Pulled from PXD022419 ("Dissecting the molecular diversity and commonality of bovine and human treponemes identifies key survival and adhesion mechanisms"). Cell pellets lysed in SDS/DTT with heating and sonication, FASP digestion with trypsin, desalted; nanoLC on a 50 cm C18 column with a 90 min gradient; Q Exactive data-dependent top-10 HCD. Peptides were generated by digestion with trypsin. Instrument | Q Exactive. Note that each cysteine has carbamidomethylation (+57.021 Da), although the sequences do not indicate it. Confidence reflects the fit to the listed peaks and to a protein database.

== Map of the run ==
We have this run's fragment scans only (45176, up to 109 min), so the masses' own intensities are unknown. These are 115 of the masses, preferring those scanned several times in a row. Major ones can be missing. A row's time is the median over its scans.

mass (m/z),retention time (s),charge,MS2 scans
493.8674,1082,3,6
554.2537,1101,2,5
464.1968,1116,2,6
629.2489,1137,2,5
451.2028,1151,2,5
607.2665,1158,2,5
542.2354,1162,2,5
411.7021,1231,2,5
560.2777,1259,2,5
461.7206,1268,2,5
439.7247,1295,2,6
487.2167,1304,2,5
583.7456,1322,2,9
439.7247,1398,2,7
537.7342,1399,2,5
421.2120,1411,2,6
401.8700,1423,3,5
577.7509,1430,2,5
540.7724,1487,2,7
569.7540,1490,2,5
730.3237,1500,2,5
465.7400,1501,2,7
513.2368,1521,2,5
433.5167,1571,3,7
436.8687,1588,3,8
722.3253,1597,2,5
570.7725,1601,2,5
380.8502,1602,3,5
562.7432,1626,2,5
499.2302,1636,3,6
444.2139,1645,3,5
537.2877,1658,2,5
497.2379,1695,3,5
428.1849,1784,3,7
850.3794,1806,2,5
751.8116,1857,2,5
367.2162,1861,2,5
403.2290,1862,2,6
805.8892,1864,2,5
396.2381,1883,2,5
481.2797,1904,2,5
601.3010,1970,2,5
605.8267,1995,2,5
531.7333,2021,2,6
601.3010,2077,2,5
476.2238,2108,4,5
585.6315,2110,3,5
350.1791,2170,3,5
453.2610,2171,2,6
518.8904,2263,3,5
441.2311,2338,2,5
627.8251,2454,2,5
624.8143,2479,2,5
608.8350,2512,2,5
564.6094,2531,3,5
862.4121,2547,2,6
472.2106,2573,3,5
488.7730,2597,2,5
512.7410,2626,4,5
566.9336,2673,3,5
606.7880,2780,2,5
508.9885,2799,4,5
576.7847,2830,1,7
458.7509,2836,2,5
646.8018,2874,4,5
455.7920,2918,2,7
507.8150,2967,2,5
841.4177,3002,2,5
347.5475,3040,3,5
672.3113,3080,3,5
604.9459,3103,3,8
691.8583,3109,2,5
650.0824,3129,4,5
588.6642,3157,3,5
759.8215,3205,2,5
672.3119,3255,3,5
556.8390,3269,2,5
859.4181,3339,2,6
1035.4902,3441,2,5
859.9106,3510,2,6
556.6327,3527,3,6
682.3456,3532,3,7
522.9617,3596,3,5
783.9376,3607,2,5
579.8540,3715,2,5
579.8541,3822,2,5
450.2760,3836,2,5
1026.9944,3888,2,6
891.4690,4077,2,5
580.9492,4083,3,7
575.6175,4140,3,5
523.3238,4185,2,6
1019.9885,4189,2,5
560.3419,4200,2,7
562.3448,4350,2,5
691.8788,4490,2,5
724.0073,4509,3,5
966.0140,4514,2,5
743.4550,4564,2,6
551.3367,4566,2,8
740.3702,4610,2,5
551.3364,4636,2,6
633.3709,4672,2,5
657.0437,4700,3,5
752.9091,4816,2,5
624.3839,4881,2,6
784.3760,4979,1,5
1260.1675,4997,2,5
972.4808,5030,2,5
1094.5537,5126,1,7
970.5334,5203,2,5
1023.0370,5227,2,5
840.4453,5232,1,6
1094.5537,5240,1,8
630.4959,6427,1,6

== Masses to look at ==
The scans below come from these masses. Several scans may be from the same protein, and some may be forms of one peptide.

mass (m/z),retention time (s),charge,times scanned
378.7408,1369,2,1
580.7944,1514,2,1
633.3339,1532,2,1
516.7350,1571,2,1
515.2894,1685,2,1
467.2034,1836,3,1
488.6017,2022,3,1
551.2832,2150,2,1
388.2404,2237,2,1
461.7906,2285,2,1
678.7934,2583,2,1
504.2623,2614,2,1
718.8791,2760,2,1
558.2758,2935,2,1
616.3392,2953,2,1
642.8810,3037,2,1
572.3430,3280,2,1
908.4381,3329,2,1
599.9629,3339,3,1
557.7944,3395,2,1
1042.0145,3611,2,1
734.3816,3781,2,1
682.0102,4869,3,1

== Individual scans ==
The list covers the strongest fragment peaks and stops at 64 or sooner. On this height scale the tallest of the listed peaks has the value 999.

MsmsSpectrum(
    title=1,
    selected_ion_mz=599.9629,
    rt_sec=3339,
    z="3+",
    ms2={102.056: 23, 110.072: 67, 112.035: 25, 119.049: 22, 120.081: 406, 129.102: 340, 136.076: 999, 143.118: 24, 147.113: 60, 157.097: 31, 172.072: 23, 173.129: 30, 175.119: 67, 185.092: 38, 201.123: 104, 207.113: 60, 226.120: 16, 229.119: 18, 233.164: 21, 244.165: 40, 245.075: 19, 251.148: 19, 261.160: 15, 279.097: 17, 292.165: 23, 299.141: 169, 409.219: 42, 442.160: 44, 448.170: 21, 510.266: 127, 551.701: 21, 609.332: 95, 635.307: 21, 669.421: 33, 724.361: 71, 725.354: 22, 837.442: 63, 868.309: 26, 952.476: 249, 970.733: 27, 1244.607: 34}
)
ID: YYDLYKDIDVTFSR
How sure: very high, 99%
Matched peaks: 136.08: imm(Y); 120.08: imm(F); 952.48: y8; 299.14: a2; 510.27: y4; 201.12: int. VT; 609.33: y5; 724.36: y6; 175.12: y1; 837.44: y7; 442.16: b3; 409.22: y3; 173.13: int. VT-CO; 292.17: int. YK; 229.12: int. DL; 279.10: int. YD

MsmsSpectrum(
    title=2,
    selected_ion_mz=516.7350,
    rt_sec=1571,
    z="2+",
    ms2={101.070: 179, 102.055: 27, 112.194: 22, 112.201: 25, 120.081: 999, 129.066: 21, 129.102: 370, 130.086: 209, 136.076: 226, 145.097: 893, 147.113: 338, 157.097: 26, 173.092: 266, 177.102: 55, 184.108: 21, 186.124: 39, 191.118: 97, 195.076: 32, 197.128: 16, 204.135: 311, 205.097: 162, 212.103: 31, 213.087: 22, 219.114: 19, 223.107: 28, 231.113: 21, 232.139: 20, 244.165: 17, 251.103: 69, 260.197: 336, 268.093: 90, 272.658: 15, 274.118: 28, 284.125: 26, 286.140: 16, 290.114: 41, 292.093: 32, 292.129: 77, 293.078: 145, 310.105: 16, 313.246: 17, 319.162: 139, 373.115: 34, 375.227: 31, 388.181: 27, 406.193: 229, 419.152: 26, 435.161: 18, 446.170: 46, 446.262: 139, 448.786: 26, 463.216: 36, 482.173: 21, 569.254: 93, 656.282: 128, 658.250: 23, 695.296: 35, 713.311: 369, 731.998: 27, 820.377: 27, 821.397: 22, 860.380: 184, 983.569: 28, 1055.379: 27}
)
ID: TAFGSYSDGK
How sure: very high, 99%
Matched peaks: 120.08: imm(F); 145.10: a2; 129.10: y1-H2O; 713.31: y7; 147.11: y1; 204.14: y2; 173.09: b2; 406.19: y4; 136.08: imm(Y); 130.09: y1-NH3; 860.38: y8; 205.10: int. FG; 319.16: y3; 656.28: y6; 191.12: int. AF-CO; 569.25: y5; 292.13: int. FGS; 251.10: int. SY; 177.10: int. FG-CO; 186.12: y2-H2O; 695.30: y7-H2O; 274.12: int. FGS-H2O; 223.11: int. SY-CO; 388.18: y4-H2O; 219.11: int. AF

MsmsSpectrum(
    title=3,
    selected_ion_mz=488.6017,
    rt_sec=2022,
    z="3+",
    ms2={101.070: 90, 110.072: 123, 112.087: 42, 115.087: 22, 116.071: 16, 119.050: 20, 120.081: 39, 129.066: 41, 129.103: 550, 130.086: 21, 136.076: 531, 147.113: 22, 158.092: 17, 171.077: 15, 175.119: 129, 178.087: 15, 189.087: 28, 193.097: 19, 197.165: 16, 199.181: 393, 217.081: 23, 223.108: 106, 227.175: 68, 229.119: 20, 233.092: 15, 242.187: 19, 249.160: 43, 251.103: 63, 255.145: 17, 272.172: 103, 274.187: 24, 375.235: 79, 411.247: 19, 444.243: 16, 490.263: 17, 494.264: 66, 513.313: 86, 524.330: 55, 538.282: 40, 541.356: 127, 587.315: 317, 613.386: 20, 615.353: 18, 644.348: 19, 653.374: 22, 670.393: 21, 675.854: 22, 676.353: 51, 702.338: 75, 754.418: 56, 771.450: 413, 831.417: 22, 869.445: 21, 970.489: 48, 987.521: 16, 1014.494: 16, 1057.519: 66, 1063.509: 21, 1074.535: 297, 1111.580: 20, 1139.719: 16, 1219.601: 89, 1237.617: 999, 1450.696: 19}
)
ID: IIYSTDTELRPR
How sure: very high, 99%
Matched peaks: 1237.62: y10; 136.08: imm(Y); 771.45: y6; 199.18: a2; 175.12: y1; 541.36: y4; 223.11: int. YS-CO; 272.17: y2; 1219.60: y10-H2O; 227.18: b2; 494.26: y8^2; 1057.52: y9-NH3; 251.10: int. YS; 754.42: y6-NH3; 524.33: y4-NH3; 970.49: y8-NH3; 112.09: imm(R-NH3); 189.09: int. ST; 217.08: int. TD; 675.85: y11^2; 653.37: y5-NH3; 670.39: y5; 869.45: y7-NH3; 411.25: y3-NH3; 158.09: y1-NH3; 255.15: y2-NH3; 987.52: y8; 171.08: int. ST-H2O; 233.09: int. YS-H2O

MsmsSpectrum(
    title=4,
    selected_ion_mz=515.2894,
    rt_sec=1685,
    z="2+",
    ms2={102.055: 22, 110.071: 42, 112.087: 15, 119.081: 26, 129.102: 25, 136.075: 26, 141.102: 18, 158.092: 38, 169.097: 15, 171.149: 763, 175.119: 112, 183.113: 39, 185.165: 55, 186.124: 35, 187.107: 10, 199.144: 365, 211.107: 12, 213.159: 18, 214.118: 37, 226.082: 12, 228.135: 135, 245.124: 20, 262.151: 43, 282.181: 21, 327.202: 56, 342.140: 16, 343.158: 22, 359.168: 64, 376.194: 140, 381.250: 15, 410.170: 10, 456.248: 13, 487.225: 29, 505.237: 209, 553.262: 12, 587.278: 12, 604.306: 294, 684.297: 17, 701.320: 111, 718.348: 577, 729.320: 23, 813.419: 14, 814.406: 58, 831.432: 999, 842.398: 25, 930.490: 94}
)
ID: VVLNVENSR
How sure: very high, 99%
Matched peaks: 831.43: y7; 171.15: a2; 718.35: y6; 199.14: b2; 604.31: y5; 505.24: y4; 376.19: y3; 228.14: int. LN; 175.12: y1; 701.32: y6-NH3; 359.17: y3-NH3; 814.41: y7-NH3; 327.20: int. VLN; 185.17: int. VL-CO; 262.15: y2; 158.09: y1-NH3; 214.12: int. NV; 186.12: int. NV-CO; 487.23: y4-H2O; 343.16: int. NVE; 102.06: imm(E); 245.12: y2-NH3; 213.16: int. VL; 112.09: imm(R-NH3); 813.42: y7-H2O; 456.25: int. LNVE; 587.28: y5-NH3

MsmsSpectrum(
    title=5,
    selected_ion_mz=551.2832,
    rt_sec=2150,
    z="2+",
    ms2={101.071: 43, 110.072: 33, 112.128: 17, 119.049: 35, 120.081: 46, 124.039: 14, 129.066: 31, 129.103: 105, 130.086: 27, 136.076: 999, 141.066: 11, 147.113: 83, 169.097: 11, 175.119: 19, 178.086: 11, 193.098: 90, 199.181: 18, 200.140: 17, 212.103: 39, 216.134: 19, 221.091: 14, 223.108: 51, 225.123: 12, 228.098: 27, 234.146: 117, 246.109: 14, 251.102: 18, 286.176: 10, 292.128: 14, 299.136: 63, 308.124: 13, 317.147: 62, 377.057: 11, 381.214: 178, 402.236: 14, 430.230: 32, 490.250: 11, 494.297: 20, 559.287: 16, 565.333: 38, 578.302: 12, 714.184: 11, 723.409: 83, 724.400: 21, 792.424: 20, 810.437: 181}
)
ID: AGYSGTAIFSK
How sure: very high, 99%
Matched peaks: 136.08: imm(Y); 810.44: y8; 381.21: y3; 234.15: y2; 129.10: y1-H2O; 193.10: int. GY-CO; 147.11: y1; 723.41: y7; 317.15: int. SGTA; 223.11: int. YS-CO; 120.08: imm(F); 101.07: a2; 565.33: y5; 129.07: b2; 130.09: y1-NH3; 228.10: int. SGT-H2O; 792.42: y8-H2O; 494.30: y4; 216.13: y2-H2O; 251.10: int. YS; 221.09: int. GY; 246.11: int. SGT; 292.13: b3; 308.12: int. GYS; 286.18: int. TAI

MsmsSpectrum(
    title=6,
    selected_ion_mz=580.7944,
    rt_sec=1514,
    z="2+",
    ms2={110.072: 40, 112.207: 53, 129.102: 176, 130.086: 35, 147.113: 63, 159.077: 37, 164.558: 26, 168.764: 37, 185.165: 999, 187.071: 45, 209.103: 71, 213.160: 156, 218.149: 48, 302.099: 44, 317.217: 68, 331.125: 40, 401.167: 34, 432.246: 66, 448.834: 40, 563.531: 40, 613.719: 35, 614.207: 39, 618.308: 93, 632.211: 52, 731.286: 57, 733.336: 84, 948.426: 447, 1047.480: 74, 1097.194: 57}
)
ID: IVGSADADDVAK
How sure: very high, 99%
Matched peaks: 185.17: a2; 948.43: y10; 129.10: y1-H2O; 213.16: b2; 618.31: y6; 733.34: y7; 317.22: y3; 432.25: y4; 147.11: y1; 218.15: y2; 187.07: int. AD; 302.10: int. DAD; 331.13: int. GSAD; 159.08: int. SA; 130.09: y1-NH3; 401.17: int. ADDV

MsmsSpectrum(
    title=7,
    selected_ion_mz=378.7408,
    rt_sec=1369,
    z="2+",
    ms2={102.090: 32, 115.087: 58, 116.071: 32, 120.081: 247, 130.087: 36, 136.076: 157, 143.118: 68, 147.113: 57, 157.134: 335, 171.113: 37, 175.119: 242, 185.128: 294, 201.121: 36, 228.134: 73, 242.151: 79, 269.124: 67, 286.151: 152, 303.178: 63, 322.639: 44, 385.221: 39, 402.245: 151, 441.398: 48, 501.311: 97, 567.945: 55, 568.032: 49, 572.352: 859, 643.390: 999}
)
ID: IAAVVQR
How sure: very high, 99%
Matched peaks: 643.39: y6; 572.35: y5; 157.13: a2; 185.13: b2; 175.12: y1; 286.15: y2-NH3; 402.25: y3; 501.31: y4; 242.15: int. AAV; 228.13: int. VQ; 143.12: int. AV-CO; 303.18: y2; 385.22: y3-NH3; 171.11: int. AV

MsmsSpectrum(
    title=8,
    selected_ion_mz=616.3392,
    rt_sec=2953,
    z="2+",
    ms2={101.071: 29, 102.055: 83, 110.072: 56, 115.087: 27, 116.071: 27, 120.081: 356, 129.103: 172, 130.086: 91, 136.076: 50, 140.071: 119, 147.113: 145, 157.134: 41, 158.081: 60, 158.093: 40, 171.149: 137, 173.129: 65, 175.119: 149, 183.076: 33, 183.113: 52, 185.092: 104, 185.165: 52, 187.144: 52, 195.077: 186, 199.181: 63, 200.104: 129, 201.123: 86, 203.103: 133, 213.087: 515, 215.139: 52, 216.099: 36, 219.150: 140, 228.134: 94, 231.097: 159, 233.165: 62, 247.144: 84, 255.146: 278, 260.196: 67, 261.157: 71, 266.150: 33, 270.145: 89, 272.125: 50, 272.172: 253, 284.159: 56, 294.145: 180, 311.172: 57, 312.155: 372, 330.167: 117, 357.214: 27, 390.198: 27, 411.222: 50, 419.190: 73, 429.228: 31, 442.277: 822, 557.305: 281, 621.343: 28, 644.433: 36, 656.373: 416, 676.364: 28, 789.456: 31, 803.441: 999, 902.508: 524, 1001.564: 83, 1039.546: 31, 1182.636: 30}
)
ID: ETVVFVDGIPR
How sure: very high, 99%
Matched peaks: 803.44: y7; 442.28: y4; 902.51: y8; 213.09: b2-H2O; 656.37: y6; 312.16: b3-H2O; 120.08: imm(F); 557.31: y5; 255.15: y2-NH3; 272.17: y2; 231.10: b2; 175.12: y1; 219.15: int. VF-CO; 203.10: a2; 330.17: b3; 201.12: int. TV; 247.14: int. VF; 102.06: a1; 419.19: int. FVDG; 173.13: int. TV-CO; 183.11: int. TV-H2O; 411.22: b4-H2O; 272.13: int. VDG; 158.09: y1-NH3; 1039.55: b10-H2O

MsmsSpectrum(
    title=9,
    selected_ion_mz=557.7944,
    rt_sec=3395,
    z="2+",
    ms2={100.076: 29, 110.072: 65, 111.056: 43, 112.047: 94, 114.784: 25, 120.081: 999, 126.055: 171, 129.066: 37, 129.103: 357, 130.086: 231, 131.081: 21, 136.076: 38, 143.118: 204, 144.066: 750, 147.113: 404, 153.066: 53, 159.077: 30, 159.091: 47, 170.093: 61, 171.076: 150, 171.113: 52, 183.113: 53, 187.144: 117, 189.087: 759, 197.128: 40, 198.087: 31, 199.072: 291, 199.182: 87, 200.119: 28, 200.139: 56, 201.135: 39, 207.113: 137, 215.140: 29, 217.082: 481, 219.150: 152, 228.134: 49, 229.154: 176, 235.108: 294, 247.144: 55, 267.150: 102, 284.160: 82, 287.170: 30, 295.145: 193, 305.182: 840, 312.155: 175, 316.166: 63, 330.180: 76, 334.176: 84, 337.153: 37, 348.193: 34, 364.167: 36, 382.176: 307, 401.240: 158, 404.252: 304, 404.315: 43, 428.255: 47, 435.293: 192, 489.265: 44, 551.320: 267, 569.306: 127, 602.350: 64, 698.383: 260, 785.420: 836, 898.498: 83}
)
ID: DTLSFFVSAK
How sure: very high, 99%
Matched peaks: 120.08: imm(F); 305.18: y3; 785.42: y7; 189.09: a2; 217.08: b2; 147.11: y1; 129.10: y1-H2O; 382.18: int. SFF; 404.25: y4; 235.11: int. SF; 199.07: b2-H2O; 551.32: y5; 698.38: y6; 130.09: y1-NH3; 295.15: int. FF; 312.16: b3-H2O; 219.15: int. FV-CO; 207.11: int. SF-CO; 187.14: int. TL-CO; 267.15: int. FF-CO; 334.18: int. FVS; 898.50: y8; 330.18: int. LSF-H2O; 316.17: int. FVS-H2O; 200.14: y2-H2O; 247.14: int. FV; 197.13: int. TL-H2O; 364.17: int. SFF-H2O; 348.19: int. LSF; 287.17: y3-H2O; 159.08: int. SA; 215.14: int. TL; 131.08: int. SA-CO

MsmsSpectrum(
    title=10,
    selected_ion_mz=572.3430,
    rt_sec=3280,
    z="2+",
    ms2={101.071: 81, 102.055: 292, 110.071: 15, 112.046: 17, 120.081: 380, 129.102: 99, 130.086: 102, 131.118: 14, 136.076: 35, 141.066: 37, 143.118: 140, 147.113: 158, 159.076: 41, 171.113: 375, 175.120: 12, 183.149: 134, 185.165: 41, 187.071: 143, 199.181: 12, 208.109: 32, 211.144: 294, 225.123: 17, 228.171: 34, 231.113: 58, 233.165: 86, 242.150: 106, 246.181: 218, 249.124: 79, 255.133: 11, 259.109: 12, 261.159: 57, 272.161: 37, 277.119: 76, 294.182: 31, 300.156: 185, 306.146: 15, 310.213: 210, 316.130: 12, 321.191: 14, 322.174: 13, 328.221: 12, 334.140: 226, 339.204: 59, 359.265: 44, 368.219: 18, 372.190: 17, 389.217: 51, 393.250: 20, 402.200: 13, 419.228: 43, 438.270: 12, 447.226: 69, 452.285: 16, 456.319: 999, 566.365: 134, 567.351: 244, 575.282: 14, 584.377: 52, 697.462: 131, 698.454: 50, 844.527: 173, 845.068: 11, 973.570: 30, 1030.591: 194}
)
ID: LGEFLQPLVK
How sure: very high, 99%
Matched peaks: 456.32: y4; 120.08: imm(F); 171.11: b2; 211.14: int. PL; 102.06: imm(E); 567.35: y5-NH3; 334.14: int. GEF; 246.18: y2; 310.21: int. PLV; 1030.59: y9; 300.16: b3; 844.53: y7; 147.11: y1; 187.07: int. GE; 143.12: a2; 183.15: int. PL-CO; 697.46: y6; 242.15: int. LQ; 130.09: y1-NH3; 129.10: y1-H2O; 233.17: int. FL-CO; 101.07: imm(Q); 249.12: int. EF-CO; 277.12: int. EF; 447.23: b4; 339.20: int. LQP; 261.16: int. FL; 584.38: y5; 389.22: int. FLQ; 359.27: y3; 419.23: a4; 159.08: int. GE-CO; 272.16: a3; 228.17: y2-H2O; 973.57: y8; 452.29: int. LQPL; 438.27: int. QPLV; 316.13: int. GEF-H2O; 259.11: int. EF-H2O

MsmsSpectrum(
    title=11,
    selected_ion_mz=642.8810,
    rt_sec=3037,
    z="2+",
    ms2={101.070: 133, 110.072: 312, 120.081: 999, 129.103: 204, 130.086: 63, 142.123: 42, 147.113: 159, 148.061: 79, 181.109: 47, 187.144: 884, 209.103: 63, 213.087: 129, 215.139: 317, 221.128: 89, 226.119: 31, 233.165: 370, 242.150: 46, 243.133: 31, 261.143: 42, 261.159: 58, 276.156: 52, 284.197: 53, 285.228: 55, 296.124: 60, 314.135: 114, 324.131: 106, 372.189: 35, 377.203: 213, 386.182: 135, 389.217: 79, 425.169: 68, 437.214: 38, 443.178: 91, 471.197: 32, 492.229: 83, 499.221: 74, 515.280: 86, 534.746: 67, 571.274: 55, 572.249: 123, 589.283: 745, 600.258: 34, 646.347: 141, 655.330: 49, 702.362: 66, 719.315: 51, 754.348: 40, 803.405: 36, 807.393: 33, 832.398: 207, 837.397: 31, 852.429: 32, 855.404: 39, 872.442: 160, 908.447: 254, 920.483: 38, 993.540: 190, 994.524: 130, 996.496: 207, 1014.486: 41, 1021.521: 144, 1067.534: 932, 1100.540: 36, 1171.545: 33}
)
ID: LGILLEANINSK
How sure: very low, 30%
Matched peaks: 129.10: y1-H2O; 147.11: y1; 646.35: y6; 130.09: y1-NH3; 284.20: b3

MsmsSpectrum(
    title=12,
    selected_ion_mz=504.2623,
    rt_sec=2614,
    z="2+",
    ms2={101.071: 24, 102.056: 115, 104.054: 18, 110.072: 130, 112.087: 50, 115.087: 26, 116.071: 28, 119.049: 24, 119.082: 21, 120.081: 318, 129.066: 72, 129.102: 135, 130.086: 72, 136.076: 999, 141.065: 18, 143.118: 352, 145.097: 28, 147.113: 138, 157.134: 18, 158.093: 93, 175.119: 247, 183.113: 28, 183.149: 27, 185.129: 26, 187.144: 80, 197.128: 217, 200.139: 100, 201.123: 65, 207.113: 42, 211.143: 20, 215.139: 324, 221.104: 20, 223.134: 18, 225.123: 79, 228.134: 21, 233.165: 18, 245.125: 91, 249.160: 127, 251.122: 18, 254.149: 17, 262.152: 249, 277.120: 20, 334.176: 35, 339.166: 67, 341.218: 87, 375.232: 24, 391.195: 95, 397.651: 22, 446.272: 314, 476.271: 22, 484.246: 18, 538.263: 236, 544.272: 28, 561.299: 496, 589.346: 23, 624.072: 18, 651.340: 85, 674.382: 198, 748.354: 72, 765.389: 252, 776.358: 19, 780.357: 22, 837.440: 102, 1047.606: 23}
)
ID: EINLFESR
How sure: very high, 99%
Matched peaks: 215.14: a2; 120.08: imm(F); 765.39: y6; 262.15: y2; 175.12: y1; 538.26: y4; 102.06: a1; 391.20: y3; 158.09: y1-NH3; 245.13: y2-NH3; 341.22: int. INL; 651.34: y5; 225.12: b2-H2O; 339.17: b3-H2O; 112.09: imm(R-NH3)

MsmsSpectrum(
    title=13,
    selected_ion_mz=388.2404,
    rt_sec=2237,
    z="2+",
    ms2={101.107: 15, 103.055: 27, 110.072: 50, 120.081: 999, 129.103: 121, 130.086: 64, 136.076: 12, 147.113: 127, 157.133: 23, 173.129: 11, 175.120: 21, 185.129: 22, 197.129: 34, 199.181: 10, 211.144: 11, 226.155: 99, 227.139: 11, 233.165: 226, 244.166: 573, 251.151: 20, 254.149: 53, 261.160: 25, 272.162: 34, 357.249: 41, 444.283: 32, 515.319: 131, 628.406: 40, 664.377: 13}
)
ID: FLASLPK
How sure: very high, 99%
Matched peaks: 120.08: imm(F); 244.17: y2; 233.17: a2; 515.32: y5; 147.11: y1; 129.10: y1-H2O; 226.16: y2-H2O; 130.09: y1-NH3; 254.15: int. LAS-H2O; 357.25: y3; 628.41: y6; 272.16: int. LAS; 444.28: y4; 261.16: b2; 157.13: int. LA-CO; 185.13: int. LA; 101.11: imm(K); 227.14: y2-NH3; 211.14: int. LP

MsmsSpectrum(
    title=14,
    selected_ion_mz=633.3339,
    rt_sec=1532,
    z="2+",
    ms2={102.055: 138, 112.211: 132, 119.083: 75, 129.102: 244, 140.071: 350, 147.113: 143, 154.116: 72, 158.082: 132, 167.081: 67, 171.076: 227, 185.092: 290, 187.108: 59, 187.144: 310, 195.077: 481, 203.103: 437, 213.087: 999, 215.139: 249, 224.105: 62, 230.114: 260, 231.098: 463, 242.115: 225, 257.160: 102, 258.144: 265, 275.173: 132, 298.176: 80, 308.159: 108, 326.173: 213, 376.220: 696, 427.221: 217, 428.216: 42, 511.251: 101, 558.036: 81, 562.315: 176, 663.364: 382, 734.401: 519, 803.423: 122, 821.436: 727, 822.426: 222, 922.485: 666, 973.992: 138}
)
ID: ETITSATSVTQK
How sure: very high, 99%
Matched peaks: 213.09: b2-H2O; 821.44: y8; 376.22: y3; 922.49: y9; 734.40: y7; 231.10: b2; 203.10: a2; 663.36: y6; 187.14: int. TI-CO; 258.14: y2-NH3; 230.11: int. TQ; 215.14: int. TI; 129.10: y1-H2O; 427.22: b4-H2O; 326.17: b3-H2O; 562.32: y5; 147.11: y1; 102.06: a1; 275.17: y2; 803.42: y8-H2O; 257.16: y2-H2O; 187.11: int. SV

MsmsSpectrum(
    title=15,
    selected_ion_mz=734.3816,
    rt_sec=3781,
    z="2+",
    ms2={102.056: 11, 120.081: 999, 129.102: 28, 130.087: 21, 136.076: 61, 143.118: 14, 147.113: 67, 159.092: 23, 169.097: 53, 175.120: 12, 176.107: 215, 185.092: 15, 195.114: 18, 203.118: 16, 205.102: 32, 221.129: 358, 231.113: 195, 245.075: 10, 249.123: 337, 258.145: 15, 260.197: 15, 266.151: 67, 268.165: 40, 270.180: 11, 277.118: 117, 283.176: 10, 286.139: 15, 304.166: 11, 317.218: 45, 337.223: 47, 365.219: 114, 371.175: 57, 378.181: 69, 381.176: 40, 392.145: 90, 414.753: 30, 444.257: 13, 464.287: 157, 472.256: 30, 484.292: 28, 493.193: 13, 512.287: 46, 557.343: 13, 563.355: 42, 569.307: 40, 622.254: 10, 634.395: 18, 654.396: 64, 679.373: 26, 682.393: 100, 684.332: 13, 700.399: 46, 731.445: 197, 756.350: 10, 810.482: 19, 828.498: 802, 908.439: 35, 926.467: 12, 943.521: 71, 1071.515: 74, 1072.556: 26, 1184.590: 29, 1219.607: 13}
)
ID: FTFEDPPAVFGIK
How sure: very high, 99%
Matched peaks: 120.08: imm(F); 828.50: y8; 221.13: a2; 249.12: b2; 731.45: y7; 231.11: b2-H2O; 464.29: y4; 277.12: int. FE; 365.22: int. PPAV; 392.15: int. FED; 943.52: y9; 378.18: b3-H2O; 266.15: int. PPA; 147.11: y1; 169.10: int. PA; 512.29: int. PPAVF; 317.22: y3; 563.36: y5; 569.31: int. PPAVFG; 381.18: int. DPPA; 268.17: int. PAV; 472.26: int. PAVFG; 414.75: y8^2; 129.10: y1-H2O; 130.09: y1-NH3; 634.40: y6; 195.11: int. PP; 260.20: y2; 493.19: int. TFED; 304.17: int. VFG; 102.06: imm(E); 245.08: int. ED; 622.25: b5-H2O

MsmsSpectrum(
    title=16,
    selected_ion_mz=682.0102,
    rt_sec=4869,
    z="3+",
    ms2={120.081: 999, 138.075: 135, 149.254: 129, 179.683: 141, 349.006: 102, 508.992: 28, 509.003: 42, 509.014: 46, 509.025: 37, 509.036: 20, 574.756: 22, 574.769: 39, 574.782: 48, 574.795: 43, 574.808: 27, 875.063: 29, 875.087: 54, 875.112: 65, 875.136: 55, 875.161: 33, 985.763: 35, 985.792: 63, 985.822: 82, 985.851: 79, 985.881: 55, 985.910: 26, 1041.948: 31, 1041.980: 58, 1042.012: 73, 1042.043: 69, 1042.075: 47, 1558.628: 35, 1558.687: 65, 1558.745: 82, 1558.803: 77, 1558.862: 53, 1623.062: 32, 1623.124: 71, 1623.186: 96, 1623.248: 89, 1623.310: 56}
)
ID: no reliable match

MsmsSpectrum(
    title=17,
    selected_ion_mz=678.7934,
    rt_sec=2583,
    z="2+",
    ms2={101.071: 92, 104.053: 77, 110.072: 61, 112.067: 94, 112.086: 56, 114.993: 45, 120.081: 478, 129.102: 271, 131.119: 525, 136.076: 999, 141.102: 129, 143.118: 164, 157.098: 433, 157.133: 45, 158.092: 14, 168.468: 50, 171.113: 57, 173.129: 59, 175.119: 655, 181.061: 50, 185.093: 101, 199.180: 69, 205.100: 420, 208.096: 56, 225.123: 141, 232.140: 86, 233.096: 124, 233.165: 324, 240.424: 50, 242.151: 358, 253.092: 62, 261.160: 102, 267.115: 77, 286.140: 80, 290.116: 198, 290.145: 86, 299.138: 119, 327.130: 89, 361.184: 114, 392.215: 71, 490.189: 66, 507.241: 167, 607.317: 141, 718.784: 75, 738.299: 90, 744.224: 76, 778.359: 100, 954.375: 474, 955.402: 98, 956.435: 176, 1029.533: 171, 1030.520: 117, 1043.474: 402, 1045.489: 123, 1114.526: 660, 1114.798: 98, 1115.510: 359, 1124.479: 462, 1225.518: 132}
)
ID: TMGLSEFDDEGR
How sure: very high, 99%
Matched peaks: 175.12: y1; 120.08: imm(F); 954.38: y8; 1124.48: y10; 205.10: a2; 290.12: b3; 233.10: b2; 361.18: y3; 738.30: y6; 232.14: y2; 104.05: imm(M); 112.09: imm(R-NH3); 158.09: y1-NH3

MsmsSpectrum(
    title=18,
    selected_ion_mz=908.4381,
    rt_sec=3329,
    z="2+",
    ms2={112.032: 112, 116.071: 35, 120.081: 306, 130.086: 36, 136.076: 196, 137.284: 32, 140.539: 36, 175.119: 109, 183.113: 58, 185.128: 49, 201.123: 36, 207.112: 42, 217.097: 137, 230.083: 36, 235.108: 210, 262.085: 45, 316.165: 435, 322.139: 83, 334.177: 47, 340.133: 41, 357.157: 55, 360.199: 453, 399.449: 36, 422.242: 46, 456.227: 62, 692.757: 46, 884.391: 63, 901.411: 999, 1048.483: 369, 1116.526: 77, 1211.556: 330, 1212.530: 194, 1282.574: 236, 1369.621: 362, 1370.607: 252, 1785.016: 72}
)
ID: FSVISAYFPNSQDGGAR
How sure: very high, 99%
Matched peaks: 901.41: y9; 360.20: y4; 316.17: b3-H2O; 1048.48: y10; 1369.62: y13; 1211.56: y11; 120.08: imm(F); 1282.57: y12; 235.11: b2; 136.08: imm(Y); 217.10: b2-H2O; 175.12: y1; 322.14: int. SAY; 884.39: y9-NH3; 183.11: int. IS-H2O; 334.18: b3; 207.11: a2; 201.12: int. IS

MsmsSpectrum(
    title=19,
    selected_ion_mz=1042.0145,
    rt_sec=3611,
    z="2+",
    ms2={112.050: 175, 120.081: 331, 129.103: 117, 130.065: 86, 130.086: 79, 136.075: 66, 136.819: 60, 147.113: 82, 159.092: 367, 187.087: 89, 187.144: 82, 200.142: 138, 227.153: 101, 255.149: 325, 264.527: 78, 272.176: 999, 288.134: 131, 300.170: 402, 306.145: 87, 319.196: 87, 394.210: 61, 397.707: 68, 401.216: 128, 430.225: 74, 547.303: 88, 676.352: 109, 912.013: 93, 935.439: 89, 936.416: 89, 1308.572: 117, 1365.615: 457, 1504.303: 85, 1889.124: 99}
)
ID: WLFGTIGANTSCVEVETAK
How sure: high, 90%
Matched peaks: 272.18: a2; 1365.62: y13; 300.17: b2; 159.09: imm(W); 120.08: imm(F); 288.13: int. FGT-H2O; 129.10: y1-H2O; 676.35: y6; 935.44: y8; 547.30: y5; 319.20: y3; 306.15: int. FGT; 147.11: y1; 130.09: y1-NH3; 430.23: y4-H2O

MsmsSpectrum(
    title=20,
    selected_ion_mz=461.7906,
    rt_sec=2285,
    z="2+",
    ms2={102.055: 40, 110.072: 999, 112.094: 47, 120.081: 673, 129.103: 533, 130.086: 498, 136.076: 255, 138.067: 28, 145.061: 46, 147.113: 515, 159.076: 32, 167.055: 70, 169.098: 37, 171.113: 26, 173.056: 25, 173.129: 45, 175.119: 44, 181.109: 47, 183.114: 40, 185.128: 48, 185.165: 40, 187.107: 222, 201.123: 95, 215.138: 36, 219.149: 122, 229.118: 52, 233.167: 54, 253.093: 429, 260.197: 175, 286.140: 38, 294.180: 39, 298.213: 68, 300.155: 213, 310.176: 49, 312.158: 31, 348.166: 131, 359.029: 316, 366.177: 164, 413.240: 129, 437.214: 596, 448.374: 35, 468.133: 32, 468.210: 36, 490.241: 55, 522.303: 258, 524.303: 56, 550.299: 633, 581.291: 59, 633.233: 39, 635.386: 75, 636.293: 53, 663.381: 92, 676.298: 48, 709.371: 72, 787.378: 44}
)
ID: HDLALIIK
How sure: very high, 99%
Matched peaks: 110.07: imm(H); 550.30: b5; 437.21: b4; 129.10: y1-H2O; 147.11: y1; 130.09: y1-NH3; 253.09: b2; 522.30: a5; 300.16: int. DLA; 260.20: y2; 366.18: b3; 348.17: b3-H2O; 413.24: int. DLAL; 201.12: int. DL-CO; 663.38: b6; 635.39: a6; 298.21: int. LAL; 229.12: int. DL; 185.13: int. LA

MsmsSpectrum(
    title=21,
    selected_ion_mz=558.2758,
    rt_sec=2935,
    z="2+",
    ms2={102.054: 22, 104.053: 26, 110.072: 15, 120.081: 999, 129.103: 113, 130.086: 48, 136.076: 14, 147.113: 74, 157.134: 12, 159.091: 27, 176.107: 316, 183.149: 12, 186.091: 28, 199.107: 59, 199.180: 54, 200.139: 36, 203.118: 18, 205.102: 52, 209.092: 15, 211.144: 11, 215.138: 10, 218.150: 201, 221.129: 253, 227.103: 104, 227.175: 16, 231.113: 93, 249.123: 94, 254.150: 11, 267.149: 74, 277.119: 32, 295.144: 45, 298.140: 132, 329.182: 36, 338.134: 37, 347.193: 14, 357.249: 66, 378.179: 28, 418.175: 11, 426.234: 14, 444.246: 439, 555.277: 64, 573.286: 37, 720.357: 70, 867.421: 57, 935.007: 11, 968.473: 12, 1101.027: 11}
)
ID: FTFFEPEAK
How sure: very high, 99%
Matched peaks: 120.08: imm(F); 444.25: y4; 221.13: a2; 218.15: y2; 298.14: int. PEA; 129.10: y1-H2O; 227.10: int. EP; 249.12: b2; 231.11: b2-H2O; 147.11: y1; 267.15: int. FF-CO; 720.36: y6; 555.28: y5-H2O; 199.11: int. EP-CO; 867.42: y7; 130.09: y1-NH3; 295.14: int. FF; 573.29: y5; 329.18: y3-H2O; 200.14: y2-H2O; 277.12: int. FE; 378.18: b3-H2O; 102.05: imm(E); 209.09: int. EP-H2O; 426.23: y4-H2O; 347.19: y3; 968.47: y8

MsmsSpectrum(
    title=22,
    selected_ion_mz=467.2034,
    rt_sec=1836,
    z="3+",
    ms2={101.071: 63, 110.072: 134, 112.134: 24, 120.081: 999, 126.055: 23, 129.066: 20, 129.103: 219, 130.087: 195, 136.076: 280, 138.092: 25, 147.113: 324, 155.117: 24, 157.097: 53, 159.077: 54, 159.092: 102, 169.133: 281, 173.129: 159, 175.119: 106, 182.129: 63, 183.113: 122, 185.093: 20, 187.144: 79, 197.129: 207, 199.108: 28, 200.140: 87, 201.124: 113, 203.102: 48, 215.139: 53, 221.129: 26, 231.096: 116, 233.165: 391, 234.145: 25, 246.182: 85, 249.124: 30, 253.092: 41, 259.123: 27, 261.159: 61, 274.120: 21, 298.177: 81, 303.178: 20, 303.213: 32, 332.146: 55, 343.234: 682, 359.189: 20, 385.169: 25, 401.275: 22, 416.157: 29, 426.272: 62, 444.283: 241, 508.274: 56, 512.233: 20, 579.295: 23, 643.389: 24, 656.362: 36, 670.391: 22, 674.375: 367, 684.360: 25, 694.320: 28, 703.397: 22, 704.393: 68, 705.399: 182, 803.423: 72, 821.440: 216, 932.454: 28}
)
ID: QSADWYHDYSK
How sure: high, 90%
Matched peaks: 147.11: y1; 136.08: imm(Y); 129.10: y1-H2O; 130.09: y1-NH3; 110.07: imm(H); 159.09: imm(W); 101.07: a1; 199.11: y3^2; 234.15: y2; 512.23: y4
Probable second peptide in the scan: IFTETPVK, 2+, precursor 467.77. Ions: 246.18: y2; 261.16: b2; 343.23: y3; 444.28: y4; 674.38: y6; 821.44: y7

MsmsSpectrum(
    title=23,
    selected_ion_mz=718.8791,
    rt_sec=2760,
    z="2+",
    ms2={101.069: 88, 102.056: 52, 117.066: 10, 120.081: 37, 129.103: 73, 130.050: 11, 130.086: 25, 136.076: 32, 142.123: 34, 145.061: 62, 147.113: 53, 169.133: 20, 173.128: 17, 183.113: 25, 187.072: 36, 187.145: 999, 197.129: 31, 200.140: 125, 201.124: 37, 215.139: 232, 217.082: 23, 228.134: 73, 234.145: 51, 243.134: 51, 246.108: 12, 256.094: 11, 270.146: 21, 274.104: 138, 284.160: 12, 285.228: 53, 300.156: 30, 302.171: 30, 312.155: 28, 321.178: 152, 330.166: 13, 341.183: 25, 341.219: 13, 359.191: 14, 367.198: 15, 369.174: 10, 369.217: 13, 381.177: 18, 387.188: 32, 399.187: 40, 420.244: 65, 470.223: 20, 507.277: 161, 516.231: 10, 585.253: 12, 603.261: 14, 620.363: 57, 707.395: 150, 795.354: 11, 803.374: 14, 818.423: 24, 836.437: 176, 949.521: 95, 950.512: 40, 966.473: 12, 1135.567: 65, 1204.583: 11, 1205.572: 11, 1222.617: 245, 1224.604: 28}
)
ID: TLSGEIESLSVSSK
How sure: very high, 99%
Matched peaks: 187.15: a2; 1222.62: y12; 215.14: b2; 836.44: y8; 507.28: y5; 321.18: y3; 707.40: y7; 274.10: int. SGE; 949.52: y9; 129.10: y1-H2O; 420.24: y4; 145.06: int. SG; 620.36: y6; 147.11: y1; 102.06: imm(E); 243.13: int. EI; 234.15: y2; 201.12: int. LS; 187.07: int. GE; 387.19: int. LSGE; 197.13: b2-H2O; 302.17: b3; 300.16: int. GEI; 312.16: int. IES-H2O; 183.11: int. LS-H2O; 341.18: b4-H2O; 130.09: y1-NH3; 818.42: y8-H2O; 217.08: int. ES; 470.22: b5-H2O; 173.13: int. LS-CO; 359.19: b4; 330.17: int. IES; 284.16: b3-H2O; 256.09: int. SGE-H2O; 117.07: int. SG-CO

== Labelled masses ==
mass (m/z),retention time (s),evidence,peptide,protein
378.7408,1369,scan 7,IAAVVQR,Metallo-beta-lactamase (S5ZN75)
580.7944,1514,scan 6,IVGSADADDVAK,Methyl-accepting chemotaxis protein (A0AAE6IVU1)
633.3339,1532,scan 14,ETITSATSVTQK,Methyl-accepting chemotaxis protein (A0AAE6IVU1)
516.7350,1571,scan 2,TAFGSYSDGK,Methyl-accepting chemotaxis protein (A0AAE6IVU1)
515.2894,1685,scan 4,VVLNVENSR,PilZ domain-containing protein (S6A1R1)
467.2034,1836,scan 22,QSADWYHDYSK,Metallo-beta-lactamase (S5ZN75)
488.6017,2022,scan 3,IIYSTDTELRPR,Metallo-beta-lactamase (S5ZN75)
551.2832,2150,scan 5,AGYSGTAIFSK,xth
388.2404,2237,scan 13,FLASLPK,Metallo-beta-lactamase (S5ZN75)
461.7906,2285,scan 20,HDLALIIK,Methyl-accepting chemotaxis protein (A0AAE6IVU1)
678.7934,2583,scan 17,TMGLSEFDDEGR,xth
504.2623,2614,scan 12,EINLFESR,Methyl-accepting chemotaxis protein (A0AAE6IVU1)
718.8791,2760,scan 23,TLSGEIESLSVSSK,Methyl-accepting chemotaxis protein (A0AAE6IVU1)
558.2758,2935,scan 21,FTFFEPEAK,PilZ domain-containing protein (S6A1R1)
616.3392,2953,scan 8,ETVVFVDGIPR,PilZ domain-containing protein (S6A1R1)
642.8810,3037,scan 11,LGILLEANINSK (only a guess),"PilZ domain-containing protein (S6A1R1), if the peptide is right"
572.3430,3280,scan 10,LGEFLQPLVK,Methyl-accepting chemotaxis protein (A0AAE6IVU1)
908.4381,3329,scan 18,FSVISAYFPNSQDGGAR,xth
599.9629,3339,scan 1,YYDLYKDIDVTFSR,PilZ domain-containing protein (S6A1R1)
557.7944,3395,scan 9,DTLSFFVSAK,PilZ domain-containing protein (S6A1R1)
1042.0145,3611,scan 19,WLFGTIGANTSCVEVETAK,Metallo-beta-lactamase (S5ZN75)
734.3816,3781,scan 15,FTFEDPPAVFGIK,PilZ domain-containing protein (S6A1R1)
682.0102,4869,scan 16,no label,-

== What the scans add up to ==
- Scans 1, 4, 8, 9, 15 and 21: 6 peptides of PilZ domain-containing protein (TPE_2379, S6A1R1, Treponema pedis). These scans cover residues 12-25, 84-102, 153-161, 169-179 and 211-223 of its 290 residues. Scan 11 may belong here too.
- Scans 2, 6, 10, 12, 14, 20 and 23: 7 peptides of Methyl-accepting chemotaxis protein (FUT82_14470, A0AAE6IVU1, Treponema phagedenis). These scans cover residues 38-45, 207-226, 235-244, 248-257, 484-495 and 565-578 of its 701 residues.
- Scans 3, 7, 13, 19 and 22: 5 peptides of Metallo-beta-lactamase (TPE_1547, S5ZN75, Treponema pedis). These scans cover residues 25-31, 46-71, 208-219 and 293-303 of its 324 residues.
- Scans 5, 17 and 18: 3 peptides of Exodeoxyribonuclease III (xth, S5ZQX8, Treponema pedis). These scans cover residues 68-78, 86-97 and 106-122 of its 256 residues.